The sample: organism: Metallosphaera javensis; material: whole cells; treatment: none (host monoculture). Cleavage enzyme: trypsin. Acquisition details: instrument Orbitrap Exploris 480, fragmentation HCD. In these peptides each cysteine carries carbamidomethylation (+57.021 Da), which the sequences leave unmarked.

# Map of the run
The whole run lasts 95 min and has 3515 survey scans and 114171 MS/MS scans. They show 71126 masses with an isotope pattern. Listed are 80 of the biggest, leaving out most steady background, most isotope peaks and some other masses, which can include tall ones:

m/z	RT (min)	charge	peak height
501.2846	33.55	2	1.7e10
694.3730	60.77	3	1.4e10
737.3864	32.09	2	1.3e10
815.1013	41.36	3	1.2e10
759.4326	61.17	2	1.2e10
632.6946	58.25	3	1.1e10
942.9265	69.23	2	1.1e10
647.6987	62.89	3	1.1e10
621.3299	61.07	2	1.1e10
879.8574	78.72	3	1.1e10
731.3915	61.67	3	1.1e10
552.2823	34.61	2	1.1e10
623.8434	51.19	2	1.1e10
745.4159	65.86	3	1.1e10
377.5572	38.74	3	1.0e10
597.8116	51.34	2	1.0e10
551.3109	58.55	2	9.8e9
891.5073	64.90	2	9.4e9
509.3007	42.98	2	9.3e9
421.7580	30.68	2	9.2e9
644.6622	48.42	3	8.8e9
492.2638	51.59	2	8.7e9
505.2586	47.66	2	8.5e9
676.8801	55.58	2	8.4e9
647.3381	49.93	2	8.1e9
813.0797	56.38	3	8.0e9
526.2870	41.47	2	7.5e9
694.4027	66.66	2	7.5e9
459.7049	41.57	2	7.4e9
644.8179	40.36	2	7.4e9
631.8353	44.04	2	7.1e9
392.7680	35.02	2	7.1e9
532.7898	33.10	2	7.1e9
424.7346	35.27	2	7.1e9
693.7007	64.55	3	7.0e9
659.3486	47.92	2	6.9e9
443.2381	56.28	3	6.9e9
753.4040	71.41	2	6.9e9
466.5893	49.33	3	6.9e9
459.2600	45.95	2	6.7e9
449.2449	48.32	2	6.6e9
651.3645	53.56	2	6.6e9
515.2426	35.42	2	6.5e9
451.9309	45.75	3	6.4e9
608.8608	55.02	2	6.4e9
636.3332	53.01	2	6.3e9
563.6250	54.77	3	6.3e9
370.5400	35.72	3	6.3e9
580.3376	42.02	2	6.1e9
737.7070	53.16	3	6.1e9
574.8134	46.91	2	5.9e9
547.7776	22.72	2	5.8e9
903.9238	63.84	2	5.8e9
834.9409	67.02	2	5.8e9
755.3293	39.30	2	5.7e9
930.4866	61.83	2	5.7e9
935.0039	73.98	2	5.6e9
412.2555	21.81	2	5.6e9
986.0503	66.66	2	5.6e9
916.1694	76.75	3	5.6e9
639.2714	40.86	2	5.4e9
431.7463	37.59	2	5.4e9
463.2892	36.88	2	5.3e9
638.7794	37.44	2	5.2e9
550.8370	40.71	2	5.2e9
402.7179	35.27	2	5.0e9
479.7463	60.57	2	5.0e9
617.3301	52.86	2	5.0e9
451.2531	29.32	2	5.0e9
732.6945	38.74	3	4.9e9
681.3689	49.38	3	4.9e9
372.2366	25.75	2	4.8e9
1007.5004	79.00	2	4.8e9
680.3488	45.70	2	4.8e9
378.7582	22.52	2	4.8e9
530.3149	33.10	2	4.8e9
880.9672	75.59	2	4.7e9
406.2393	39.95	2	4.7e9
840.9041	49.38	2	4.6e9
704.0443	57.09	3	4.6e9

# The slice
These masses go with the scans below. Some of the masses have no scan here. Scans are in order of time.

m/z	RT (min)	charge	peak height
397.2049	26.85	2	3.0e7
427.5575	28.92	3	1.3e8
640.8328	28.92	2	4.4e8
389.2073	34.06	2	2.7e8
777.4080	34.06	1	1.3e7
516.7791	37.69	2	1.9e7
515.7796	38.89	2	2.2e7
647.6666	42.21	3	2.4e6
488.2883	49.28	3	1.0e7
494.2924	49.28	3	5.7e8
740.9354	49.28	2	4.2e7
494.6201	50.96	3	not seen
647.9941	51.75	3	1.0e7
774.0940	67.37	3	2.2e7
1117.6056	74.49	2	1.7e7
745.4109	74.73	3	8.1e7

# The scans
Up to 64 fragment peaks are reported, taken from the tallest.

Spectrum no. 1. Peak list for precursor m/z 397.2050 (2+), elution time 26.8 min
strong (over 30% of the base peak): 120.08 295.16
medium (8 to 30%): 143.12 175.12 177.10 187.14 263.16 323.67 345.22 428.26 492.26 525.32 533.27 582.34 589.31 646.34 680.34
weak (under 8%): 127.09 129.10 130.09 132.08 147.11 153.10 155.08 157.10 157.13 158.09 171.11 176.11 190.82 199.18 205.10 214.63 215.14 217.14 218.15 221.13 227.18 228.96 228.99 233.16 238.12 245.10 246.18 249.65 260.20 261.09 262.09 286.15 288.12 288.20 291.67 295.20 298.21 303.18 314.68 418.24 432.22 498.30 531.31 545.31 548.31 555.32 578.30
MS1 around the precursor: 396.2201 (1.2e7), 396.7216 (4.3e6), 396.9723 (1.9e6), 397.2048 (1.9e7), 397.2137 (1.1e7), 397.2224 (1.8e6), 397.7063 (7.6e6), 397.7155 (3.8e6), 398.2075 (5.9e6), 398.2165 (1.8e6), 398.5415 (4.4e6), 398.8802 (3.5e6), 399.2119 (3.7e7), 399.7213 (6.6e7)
Best match: FGPM(ox)GIR
Reliability: high
Assigned peaks: 175.12 -> y1+, 288.20 -> y2+, 345.22 -> y3+, 492.26 -> y4+, 589.31 -> y5+, 295.16 -> y5++, 646.34 -> y6+, 323.67 -> y6++, 205.10 -> b2+, 158.09 -> y1-NH3+, 428.26 -> y4-CH4SO+, 238.12 -> y4-NH3++, 525.32 -> y5-CH4SO+, 263.16 -> y5-CH4SO++, 582.34 -> y6-CH4SO+, 291.67 -> y6-CH4SO++, 177.10 -> a2+, 127.09 -> int(GP-CO), 143.12 -> int(GI-CO), 155.08 -> int(GP), 171.11 -> int(GI), 245.10 -> int(PM(ox)), 120.08 -> imm. F

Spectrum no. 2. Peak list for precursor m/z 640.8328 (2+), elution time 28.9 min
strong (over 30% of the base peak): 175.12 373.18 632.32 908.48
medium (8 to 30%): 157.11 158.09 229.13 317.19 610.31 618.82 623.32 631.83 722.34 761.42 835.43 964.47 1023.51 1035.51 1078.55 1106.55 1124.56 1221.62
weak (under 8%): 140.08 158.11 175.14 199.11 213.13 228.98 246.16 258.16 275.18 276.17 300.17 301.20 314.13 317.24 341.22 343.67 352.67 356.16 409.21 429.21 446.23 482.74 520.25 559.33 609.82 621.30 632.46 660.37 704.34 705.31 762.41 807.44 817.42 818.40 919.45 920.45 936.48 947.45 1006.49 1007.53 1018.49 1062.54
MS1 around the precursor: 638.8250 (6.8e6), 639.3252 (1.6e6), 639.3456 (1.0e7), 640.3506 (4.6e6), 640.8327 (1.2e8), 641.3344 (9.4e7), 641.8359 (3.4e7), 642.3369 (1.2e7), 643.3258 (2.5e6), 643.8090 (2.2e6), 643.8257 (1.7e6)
Best match: no reliable match

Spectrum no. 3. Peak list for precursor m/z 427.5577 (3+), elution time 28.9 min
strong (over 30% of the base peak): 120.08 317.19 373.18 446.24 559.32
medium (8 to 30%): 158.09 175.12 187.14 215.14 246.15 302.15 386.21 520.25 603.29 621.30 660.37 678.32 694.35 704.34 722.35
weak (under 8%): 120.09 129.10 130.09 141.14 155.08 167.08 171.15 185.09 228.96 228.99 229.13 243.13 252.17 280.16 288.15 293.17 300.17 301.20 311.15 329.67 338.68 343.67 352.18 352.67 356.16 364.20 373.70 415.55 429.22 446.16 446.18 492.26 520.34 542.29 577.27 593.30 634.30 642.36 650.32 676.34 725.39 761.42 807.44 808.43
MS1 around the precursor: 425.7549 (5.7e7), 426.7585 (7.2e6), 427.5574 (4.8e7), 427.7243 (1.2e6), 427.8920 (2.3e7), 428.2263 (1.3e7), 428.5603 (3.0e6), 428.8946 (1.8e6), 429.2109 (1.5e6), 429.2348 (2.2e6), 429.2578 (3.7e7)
Best match: not identified

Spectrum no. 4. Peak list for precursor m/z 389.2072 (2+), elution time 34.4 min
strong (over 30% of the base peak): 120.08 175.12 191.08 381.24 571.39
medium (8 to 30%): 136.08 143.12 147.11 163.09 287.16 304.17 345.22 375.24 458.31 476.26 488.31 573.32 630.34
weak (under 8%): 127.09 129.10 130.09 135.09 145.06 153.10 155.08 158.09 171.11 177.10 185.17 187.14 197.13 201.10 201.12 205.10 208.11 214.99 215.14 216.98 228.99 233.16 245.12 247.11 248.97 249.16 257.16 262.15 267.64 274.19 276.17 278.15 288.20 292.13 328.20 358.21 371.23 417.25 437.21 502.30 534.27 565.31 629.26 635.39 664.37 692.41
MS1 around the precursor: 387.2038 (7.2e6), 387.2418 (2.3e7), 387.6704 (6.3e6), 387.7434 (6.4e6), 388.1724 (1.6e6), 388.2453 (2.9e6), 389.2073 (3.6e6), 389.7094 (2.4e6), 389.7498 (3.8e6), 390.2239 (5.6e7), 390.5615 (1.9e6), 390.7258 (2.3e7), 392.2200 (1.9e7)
Relative to scan 1, the neutral mass is about 16.00 Da lighter. The peaks in common include scan 1's b2+, y1+, y2+ and y3+. Shifted by that mass, divided by the ion's charge: scan 1's y4+ to 476.26, y5+ to 573.32, y5++ to 287.16, y6+ to 630.34.
Best match: FGPMGIR
Reliability: high
Assigned peaks: 175.12 -> y1+, 288.20 -> y2+, 345.22 -> y3+, 476.26 -> y4+, 573.32 -> y5+, 287.16 -> y5++, 630.34 -> y6+, 205.10 -> b2+, 158.09 -> y1-NH3+, 328.20 -> y3-NH3+, 177.10 -> a2+, 120.08 -> imm. F

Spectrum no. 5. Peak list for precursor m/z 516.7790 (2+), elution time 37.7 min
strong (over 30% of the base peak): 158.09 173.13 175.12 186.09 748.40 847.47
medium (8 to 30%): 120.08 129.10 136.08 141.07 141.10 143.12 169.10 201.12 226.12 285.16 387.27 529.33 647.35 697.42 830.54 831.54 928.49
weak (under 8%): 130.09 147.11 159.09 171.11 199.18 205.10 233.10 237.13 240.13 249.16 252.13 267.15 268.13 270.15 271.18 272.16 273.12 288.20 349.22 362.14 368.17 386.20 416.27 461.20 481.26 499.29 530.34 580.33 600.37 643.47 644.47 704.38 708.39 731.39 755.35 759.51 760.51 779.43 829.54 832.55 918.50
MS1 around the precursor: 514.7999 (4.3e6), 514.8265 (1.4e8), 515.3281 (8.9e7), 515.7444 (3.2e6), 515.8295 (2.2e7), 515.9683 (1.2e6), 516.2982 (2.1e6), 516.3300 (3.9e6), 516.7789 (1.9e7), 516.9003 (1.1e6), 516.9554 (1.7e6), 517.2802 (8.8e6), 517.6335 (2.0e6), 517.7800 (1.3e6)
Best match: NAVTMEVLR
Reliability: high
Assigned peaks: 175.12 -> y1+, 288.20 -> y2+, 387.27 -> y3+, 647.35 -> y5+, 748.40 -> y6+, 847.47 -> y7+, 918.50 -> y8+, 186.09 -> b2+, 285.16 -> b3+, 386.20 -> b4+, 271.18 -> y2-NH3+, 267.15 -> b3-H2O+, 268.13 -> b3-NH3+, 158.09 -> a2+, 143.12 -> int(AV-CO), 171.11 -> int(AV), 173.13 -> int(VT-CO), 201.12 -> int(VT), 205.10 -> int(TM-CO), 233.10 -> int(TM), 272.16 -> int(AVT), 362.14 -> int(TME), 461.20 -> int(VTME), 159.09 -> a2+ isotope
Further peaks fit a co-eluting peptide: VHMLVAGAAPAPATLK (3+, m/z 516.30): 147.11 -> y1+, 237.13 -> b2+, 368.17 -> b3+, 481.26 -> b4+, 529.33 -> y5+, 580.33 -> b5+, 600.37 -> y6+, 697.42 -> y7+, 708.39 -> b7+, 779.43 -> b8+

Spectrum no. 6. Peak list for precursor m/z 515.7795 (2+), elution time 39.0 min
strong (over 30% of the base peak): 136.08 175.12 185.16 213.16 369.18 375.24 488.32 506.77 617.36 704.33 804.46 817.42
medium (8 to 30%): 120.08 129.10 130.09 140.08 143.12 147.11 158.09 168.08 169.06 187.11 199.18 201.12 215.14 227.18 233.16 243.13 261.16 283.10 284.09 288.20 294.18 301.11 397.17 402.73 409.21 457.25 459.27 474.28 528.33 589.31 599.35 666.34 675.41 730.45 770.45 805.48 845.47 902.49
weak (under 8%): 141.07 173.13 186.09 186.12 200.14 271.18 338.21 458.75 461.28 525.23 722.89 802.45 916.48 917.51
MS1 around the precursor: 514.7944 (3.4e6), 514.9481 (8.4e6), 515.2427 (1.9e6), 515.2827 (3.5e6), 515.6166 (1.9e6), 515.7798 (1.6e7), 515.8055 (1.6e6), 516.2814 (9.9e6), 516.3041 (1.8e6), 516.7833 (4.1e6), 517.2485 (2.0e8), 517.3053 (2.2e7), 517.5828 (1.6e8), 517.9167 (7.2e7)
Best match: QGDIELSIR
Reliability: high
Assigned peaks: 175.12 -> y1+, 288.20 -> y2+, 375.24 -> y3+, 488.32 -> y4+, 617.36 -> y5+, 730.45 -> y6+, 845.47 -> y7+, 902.49 -> y8+, 186.09 -> b2+, 301.11 -> b3+, 271.18 -> y2-NH3+, 599.35 -> y5-H2O+, 168.08 -> b2-H2O+, 169.06 -> b2-NH3+, 283.10 -> b3-H2O+, 284.09 -> b3-NH3+, 397.17 -> b4-NH3+, 525.23 -> b5-H2O+, 158.09 -> a2+, 506.77 -> prec-H2O++

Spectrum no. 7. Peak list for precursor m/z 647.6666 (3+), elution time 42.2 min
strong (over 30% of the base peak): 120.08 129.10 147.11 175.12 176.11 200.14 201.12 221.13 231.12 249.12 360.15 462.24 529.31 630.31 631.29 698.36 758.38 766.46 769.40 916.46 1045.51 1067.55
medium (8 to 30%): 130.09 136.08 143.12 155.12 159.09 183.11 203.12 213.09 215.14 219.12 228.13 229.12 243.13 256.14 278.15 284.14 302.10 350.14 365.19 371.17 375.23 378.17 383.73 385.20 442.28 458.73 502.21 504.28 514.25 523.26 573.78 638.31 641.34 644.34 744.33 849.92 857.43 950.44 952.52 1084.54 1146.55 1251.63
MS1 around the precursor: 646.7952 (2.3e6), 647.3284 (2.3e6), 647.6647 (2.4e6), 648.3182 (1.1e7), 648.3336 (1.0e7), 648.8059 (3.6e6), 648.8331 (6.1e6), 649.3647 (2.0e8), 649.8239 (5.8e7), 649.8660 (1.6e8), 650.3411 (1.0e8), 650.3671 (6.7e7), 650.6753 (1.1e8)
Best match: NLLPHDPPEAVNDPSGIR
Reliability: fairly high
Assigned peaks: 175.12 -> y1+, 529.31 -> y5+, 644.34 -> y6+, 758.38 -> y7+, 1251.63 -> y12+, 228.13 -> b2+, 1084.54 -> b10+, 769.40 -> b7-H2O+, 385.20 -> b7-H2O++, 200.14 -> a2+

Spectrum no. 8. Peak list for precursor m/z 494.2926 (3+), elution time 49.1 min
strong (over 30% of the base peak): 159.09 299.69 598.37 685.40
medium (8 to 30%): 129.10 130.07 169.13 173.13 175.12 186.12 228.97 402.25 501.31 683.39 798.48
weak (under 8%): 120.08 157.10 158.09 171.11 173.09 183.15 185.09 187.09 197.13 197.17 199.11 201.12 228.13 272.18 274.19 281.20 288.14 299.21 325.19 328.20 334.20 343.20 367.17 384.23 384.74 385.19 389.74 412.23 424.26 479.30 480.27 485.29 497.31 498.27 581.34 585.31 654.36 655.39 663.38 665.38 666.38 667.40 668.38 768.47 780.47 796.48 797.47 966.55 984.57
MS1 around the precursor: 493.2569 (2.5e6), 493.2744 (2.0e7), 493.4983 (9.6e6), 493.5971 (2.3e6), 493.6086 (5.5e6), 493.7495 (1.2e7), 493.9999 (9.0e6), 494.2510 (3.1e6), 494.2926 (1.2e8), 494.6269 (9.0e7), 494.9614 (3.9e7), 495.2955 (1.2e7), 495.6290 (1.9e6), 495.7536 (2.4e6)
Best match: GKLPTWLSPVQVR
Reliability: high
Assigned peaks: 175.12 -> y1+, 274.19 -> y2+, 402.25 -> y3+, 501.31 -> y4+, 598.37 -> y5+, 299.69 -> y5++, 685.40 -> y6+, 343.20 -> y6++, 798.48 -> y7+, 984.57 -> y8+, 186.12 -> b2+, 299.21 -> b3+, 497.31 -> b5+, 683.39 -> b6+, 796.48 -> b7+, 158.09 -> y1-NH3+, 581.34 -> y5-NH3+, 668.38 -> y6-NH3+, 780.47 -> y7-H2O+, 966.55 -> y8-H2O+, 281.20 -> b3-H2O+, 479.30 -> b5-H2O+, 665.38 -> b6-H2O+, 389.74 -> b7-H2O++, 655.39 -> a6+, 157.10 -> int(SP-CO), 169.13 -> int(PV-CO), 171.11 -> int(PT-CO), 173.13 -> int(LS-CO), 185.09 -> int(SP), 197.13 -> int(PV), 199.11 -> int(PT), 201.12 -> int(LS), 228.13 -> int(VQ), 288.14 -> int(TW), 325.19 -> int(PVQ), 367.17 -> int(PTW-H2O), 385.19 -> int(PTW), 424.26 -> int(PVQV), 498.27 -> int(LPTW), 159.09 -> imm. W

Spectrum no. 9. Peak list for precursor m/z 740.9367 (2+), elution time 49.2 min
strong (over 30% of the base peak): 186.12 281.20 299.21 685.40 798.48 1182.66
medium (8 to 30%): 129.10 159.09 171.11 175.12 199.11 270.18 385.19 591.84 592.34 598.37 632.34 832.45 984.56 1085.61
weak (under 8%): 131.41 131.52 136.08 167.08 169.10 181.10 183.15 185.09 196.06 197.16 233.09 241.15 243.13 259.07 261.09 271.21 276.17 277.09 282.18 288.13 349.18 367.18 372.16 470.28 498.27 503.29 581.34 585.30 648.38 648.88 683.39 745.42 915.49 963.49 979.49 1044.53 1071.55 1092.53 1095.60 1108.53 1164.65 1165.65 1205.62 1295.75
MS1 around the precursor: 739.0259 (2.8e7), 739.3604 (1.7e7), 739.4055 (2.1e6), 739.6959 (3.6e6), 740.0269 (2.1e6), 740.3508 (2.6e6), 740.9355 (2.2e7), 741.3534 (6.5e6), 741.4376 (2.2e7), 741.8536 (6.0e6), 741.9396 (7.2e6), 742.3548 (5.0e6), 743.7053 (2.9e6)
Same neutral mass as scan 8, at another charge and at about the same time. Recurring here: that scan's b2+, b3+, b6+, y1+, y5+, y6+, y7+ and y8+.
Best match: GKLPTWLSPVQVR
Reliability: high
Assigned peaks: 175.12 -> y1+, 598.37 -> y5+, 685.40 -> y6+, 798.48 -> y7+, 984.56 -> y8+, 1085.61 -> y9+, 1182.66 -> y10+, 591.84 -> y10++, 1295.75 -> y11+, 648.38 -> y11++, 186.12 -> b2+, 299.21 -> b3+, 683.39 -> b6+, 581.34 -> y5-NH3+, 1164.65 -> y10-H2O+, 169.10 -> b2-NH3+, 281.20 -> b3-H2O+, 282.18 -> b3-NH3+, 271.21 -> a3+, 167.08 -> int(SP-H2O), 171.11 -> int(PT-CO), 181.10 -> int(PT-H2O), 185.09 -> int(SP), 199.11 -> int(PT), 288.13 -> int(TW), 367.18 -> int(PTW-H2O), 385.19 -> int(PTW), 498.27 -> int(LPTW), 585.30 -> int(PTWLS), 159.09 -> imm. W, 592.34 -> y10++ isotope, 648.88 -> y11++ isotope, 1165.65 -> y10-H2O+ isotope

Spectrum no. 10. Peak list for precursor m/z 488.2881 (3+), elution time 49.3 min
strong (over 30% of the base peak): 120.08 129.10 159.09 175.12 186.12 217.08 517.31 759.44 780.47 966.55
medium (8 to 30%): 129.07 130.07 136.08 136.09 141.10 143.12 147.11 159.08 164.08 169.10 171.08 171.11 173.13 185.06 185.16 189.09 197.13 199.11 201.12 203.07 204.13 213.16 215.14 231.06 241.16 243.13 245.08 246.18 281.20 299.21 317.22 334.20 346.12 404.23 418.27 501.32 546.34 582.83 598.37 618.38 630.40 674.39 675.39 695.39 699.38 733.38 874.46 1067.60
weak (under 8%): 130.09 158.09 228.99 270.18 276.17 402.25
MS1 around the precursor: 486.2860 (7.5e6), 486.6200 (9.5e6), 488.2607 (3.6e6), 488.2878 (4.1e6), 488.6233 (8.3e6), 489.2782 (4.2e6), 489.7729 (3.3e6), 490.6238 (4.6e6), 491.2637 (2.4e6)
Compared with scan 8, the neutral mass is about 18.01 Da lighter. The peaks in common include that scan's b2+, b3+, y1+, y3+ and y5+. Moved by the same mass, divided by the ion's charge: that scan's y6++ to 334.20, y7+ to 780.47, y8+ to 966.55.
Best match: GKLPTWLS(-h2o)PVQVR
Reliability: fairly high
Assigned peaks: 175.12 -> y1+, 402.25 -> y3+, 598.37 -> y5+, 334.20 -> y6++, 780.47 -> y7+, 966.55 -> y8+, 1067.60 -> y9+, 582.83 -> y10++, 186.12 -> b2+, 299.21 -> b3+, 158.09 -> y1-NH3+, 169.10 -> b2-NH3+, 281.20 -> b3-H2O+, 141.10 -> b3-H2O++, 159.09 -> imm. W

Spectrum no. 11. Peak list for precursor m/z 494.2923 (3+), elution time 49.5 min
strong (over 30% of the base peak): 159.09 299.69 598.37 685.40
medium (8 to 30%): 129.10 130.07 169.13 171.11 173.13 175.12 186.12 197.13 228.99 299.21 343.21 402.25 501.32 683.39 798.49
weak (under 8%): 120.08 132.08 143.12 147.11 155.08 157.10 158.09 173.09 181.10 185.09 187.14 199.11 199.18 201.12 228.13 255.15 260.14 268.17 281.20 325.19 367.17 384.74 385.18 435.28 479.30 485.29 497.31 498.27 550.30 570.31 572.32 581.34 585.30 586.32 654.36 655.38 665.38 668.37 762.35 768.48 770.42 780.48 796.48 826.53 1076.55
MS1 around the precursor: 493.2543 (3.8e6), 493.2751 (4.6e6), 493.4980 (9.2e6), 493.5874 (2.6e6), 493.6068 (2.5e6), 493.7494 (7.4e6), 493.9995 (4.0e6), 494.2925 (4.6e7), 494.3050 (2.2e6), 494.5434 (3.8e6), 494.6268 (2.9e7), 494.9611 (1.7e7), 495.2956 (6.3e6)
The same precursor as scan 8 and at about the same time. Recurring here: that scan's y1+, y3+, y4+, y5+, y5++, y6+, y6++ and y7+.
Best match: GKLPTWLSPVQVR
Reliability: high
Assigned peaks: 175.12 -> y1+, 402.25 -> y3+, 501.32 -> y4+, 598.37 -> y5+, 299.69 -> y5++, 685.40 -> y6+, 343.21 -> y6++, 798.49 -> y7+, 186.12 -> b2+, 299.21 -> b3+, 497.31 -> b5+, 683.39 -> b6+, 796.48 -> b7+, 158.09 -> y1-NH3+, 581.34 -> y5-NH3+, 668.37 -> y6-NH3+, 780.48 -> y7-H2O+, 281.20 -> b3-H2O+, 479.30 -> b5-H2O+, 665.38 -> b6-H2O+, 768.48 -> a7+, 157.10 -> int(SP-CO), 169.13 -> int(PV-CO), 171.11 -> int(PT-CO), 173.13 -> int(LS-CO), 181.10 -> int(PT-H2O), 185.09 -> int(SP), 197.13 -> int(PV), 199.11 -> int(PT), 201.12 -> int(LS), 228.13 -> int(VQ), 325.19 -> int(PVQ), 498.27 -> int(LPTW), 159.09 -> imm. W

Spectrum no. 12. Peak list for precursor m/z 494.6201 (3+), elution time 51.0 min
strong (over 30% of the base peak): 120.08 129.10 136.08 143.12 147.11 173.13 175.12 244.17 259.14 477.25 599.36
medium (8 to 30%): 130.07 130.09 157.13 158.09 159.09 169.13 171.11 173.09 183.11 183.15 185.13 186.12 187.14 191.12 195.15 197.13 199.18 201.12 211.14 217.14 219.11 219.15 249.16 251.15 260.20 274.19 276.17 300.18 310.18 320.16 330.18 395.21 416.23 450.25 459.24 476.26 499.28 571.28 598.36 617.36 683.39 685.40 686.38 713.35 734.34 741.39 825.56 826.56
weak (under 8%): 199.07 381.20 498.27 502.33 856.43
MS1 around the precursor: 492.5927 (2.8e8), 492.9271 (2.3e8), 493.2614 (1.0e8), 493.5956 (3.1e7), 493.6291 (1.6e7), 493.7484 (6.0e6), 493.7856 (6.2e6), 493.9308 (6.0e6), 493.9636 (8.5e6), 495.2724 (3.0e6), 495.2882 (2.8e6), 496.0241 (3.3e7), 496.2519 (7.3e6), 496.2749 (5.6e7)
Relative to scan 9, this peptide measures about 0.98 Da heavier. Shared peaks include scan 9's b2+, b6+ and y1+. Shifted by that mass: that scan's y5+ to 599.36, y6+ to 686.38.
Best match: GKLPTWLSPVQ(deam)VR
Reliability: fairly high
Assigned peaks: 175.12 -> y1+, 274.19 -> y2+, 599.36 -> y5+, 300.18 -> y5++, 686.38 -> y6+, 186.12 -> b2+, 249.16 -> b5++, 683.39 -> b6+, 158.09 -> y1-NH3+, 159.09 -> imm. W

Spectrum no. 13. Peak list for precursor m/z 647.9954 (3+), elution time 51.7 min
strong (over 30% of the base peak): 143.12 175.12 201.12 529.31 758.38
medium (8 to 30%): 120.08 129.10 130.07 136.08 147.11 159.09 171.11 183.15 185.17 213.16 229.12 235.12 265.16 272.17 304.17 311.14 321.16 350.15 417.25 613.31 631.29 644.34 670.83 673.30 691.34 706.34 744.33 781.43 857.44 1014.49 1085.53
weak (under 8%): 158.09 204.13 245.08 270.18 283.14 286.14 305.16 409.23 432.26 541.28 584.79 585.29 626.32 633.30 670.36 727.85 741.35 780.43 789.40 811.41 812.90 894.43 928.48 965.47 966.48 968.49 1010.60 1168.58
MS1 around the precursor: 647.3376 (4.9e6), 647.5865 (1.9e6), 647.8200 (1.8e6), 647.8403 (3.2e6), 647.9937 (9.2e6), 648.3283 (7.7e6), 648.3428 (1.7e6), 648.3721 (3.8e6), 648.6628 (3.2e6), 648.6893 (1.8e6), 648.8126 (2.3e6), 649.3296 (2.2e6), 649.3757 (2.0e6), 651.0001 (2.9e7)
Compared with scan 7, this peptide measures about 0.99 Da heavier. Shared peaks include that scan's y1+, y5+, y6+ and y7+. Shifted by that mass: scan 7's b2+ to 229.12, b10+ to 1085.53.
Best match: N(deam)LLPHDPPEAVNDPSGIR
Reliability: high
Assigned peaks: 175.12 -> y1+, 432.26 -> y4+, 529.31 -> y5+, 265.16 -> y5++, 644.34 -> y6+, 758.38 -> y7+, 857.44 -> y8+, 928.48 -> y9+, 626.32 -> y12++, 229.12 -> b2+, 691.34 -> b6+, 1014.49 -> b9+, 1085.53 -> b10+, 158.09 -> y1-NH3+, 741.35 -> y7-NH3+, 201.12 -> a2+, 350.15 -> int(PHD), 673.30 -> int(PHDPPE)

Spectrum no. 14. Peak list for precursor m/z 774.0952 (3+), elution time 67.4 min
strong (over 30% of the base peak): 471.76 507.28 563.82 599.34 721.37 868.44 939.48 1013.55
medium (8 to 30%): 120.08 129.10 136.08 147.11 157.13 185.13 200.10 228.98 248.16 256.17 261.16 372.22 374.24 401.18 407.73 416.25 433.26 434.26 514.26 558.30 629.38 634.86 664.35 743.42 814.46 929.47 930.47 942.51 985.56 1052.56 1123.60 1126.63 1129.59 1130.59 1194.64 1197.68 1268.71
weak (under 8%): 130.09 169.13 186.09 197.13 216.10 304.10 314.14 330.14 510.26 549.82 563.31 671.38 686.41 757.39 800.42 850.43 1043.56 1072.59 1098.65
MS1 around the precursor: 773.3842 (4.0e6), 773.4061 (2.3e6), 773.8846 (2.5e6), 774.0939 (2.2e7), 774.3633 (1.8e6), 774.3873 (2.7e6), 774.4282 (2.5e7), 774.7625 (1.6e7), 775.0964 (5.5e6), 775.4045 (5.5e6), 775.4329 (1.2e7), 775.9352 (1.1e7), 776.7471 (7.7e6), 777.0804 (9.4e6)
Best match: R(me)VYPVGGAQAIAALAFGTESVTK
Reliability: fairly high
Assigned peaks: 147.11 -> y1+, 248.16 -> y2+, 434.26 -> y4+, 563.31 -> y5+, 664.35 -> y6+, 721.37 -> y7+, 868.44 -> y8+, 939.48 -> y9+, 1052.56 -> y10+, 1123.60 -> y11+, 1194.64 -> y12+, 433.26 -> b3+, 629.38 -> b5+, 743.42 -> b7+, 372.22 -> b7++, 814.46 -> b8+, 407.73 -> b8++, 942.51 -> b9+, 471.76 -> b9++, 1013.55 -> b10+, 507.28 -> b10++, 1126.63 -> b11+, 563.82 -> b11++, 1197.68 -> b12+, 599.34 -> b12++, 1268.71 -> b13+, 634.86 -> b13++, 129.10 -> y1-H2O+, 130.09 -> y1-NH3+, 416.25 -> y4-H2O+, 850.43 -> y8-H2O+, 985.56 -> a10+, 157.13 -> int(AI-CO), 169.13 -> int(PV-CO), 185.13 -> int(AI), 186.09 -> int(GGA), 197.13 -> int(PV), 200.10 -> int(AQ), 256.17 -> int(AIA), 314.14 -> int(GGAQ), 510.26 -> int(PVGGAQ), 120.08 -> imm. F, 136.08 -> imm. Y

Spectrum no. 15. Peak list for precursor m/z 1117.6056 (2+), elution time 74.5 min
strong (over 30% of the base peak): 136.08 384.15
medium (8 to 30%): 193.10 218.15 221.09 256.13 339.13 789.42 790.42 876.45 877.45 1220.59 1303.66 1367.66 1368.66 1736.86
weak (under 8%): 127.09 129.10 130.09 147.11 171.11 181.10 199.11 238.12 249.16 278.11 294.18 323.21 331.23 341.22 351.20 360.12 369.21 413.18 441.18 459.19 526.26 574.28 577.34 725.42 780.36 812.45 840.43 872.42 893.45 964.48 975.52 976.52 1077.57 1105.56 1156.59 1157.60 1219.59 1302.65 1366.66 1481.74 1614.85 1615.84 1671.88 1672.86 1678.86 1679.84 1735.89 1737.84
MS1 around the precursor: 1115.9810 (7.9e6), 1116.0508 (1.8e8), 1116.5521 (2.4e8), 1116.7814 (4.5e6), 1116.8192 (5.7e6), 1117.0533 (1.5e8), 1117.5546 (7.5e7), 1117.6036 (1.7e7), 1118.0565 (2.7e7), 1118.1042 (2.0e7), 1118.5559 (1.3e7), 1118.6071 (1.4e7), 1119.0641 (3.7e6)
Best match: AINTDHQIAIVEELQDIIAK
Reliability: fairly high
Assigned peaks: 147.11 -> y1+, 218.15 -> y2+, 331.23 -> y3+, 780.36 -> b7+, 893.45 -> b8+, 964.48 -> b9+, 1077.57 -> b10+, 129.10 -> y1-H2O+, 130.09 -> y1-NH3+

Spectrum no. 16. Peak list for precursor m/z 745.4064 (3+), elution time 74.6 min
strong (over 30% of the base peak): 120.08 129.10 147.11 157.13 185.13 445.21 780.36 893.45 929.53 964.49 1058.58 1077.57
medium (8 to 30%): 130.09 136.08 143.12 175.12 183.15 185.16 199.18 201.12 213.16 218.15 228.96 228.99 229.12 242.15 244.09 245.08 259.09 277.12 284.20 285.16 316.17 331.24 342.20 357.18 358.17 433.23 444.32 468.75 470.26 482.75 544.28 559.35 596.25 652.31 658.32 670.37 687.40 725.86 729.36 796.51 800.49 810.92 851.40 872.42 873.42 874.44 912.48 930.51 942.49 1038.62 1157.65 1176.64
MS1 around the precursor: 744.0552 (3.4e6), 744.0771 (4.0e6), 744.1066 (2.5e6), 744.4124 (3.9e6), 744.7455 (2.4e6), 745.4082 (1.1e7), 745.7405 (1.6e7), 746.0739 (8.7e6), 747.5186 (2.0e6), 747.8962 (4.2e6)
The same neutral mass as scan 15, in a different charge state and at about the same time. Shared peaks include that scan's b7+, b8+, b9+, b10+, y1+, y2+ and y3+.
Best match: AINTDHQIAIVEELQDIIAK
Reliability: high
Assigned peaks: 147.11 -> y1+, 218.15 -> y2+, 331.24 -> y3+, 444.32 -> y4+, 559.35 -> y5+, 687.40 -> y6+, 800.49 -> y7+, 929.53 -> y8+, 1058.58 -> y9+, 1157.65 -> y10+, 185.13 -> b2+, 652.31 -> b6+, 780.36 -> b7+, 893.45 -> b8+, 964.49 -> b9+, 482.75 -> b9++, 1077.57 -> b10+, 1176.64 -> b11+, 129.10 -> y1-H2O+, 130.09 -> y1-NH3+, 201.12 -> y2-NH3+, 670.37 -> y6-NH3+, 157.13 -> a2+, 185.16 -> int(IV-CO), 213.16 -> int(IV), 229.12 -> int(VE), 242.15 -> int(QI), 244.09 -> int(QD), 259.09 -> int(EE), 284.20 -> int(AIV), 342.20 -> int(IVE), 357.18 -> int(LQD), 470.26 -> int(LQDI)

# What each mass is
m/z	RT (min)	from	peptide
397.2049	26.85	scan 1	FGPM(ox)GIR
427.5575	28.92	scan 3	unknown
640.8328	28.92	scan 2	unknown
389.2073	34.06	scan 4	FGPMGIR
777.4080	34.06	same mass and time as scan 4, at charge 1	FGPMGIR
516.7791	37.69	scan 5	NAVTMEVLR
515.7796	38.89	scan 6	QGDIELSIR
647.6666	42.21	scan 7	NLLPHDPPEAVNDPSGIR
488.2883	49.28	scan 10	GKLPTWLS(-h2o)PVQVR
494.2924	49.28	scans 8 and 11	GKLPTWLSPVQVR
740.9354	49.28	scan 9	GKLPTWLSPVQVR
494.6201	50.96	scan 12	GKLPTWLSPVQ(deam)VR
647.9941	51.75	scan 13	N(deam)LLPHDPPEAVNDPSGIR
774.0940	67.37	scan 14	R(me)VYPVGGAQAIAALAFGTESVTK
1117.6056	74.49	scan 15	AINTDHQIAIVEELQDIIAK
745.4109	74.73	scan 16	AINTDHQIAIVEELQDIIAK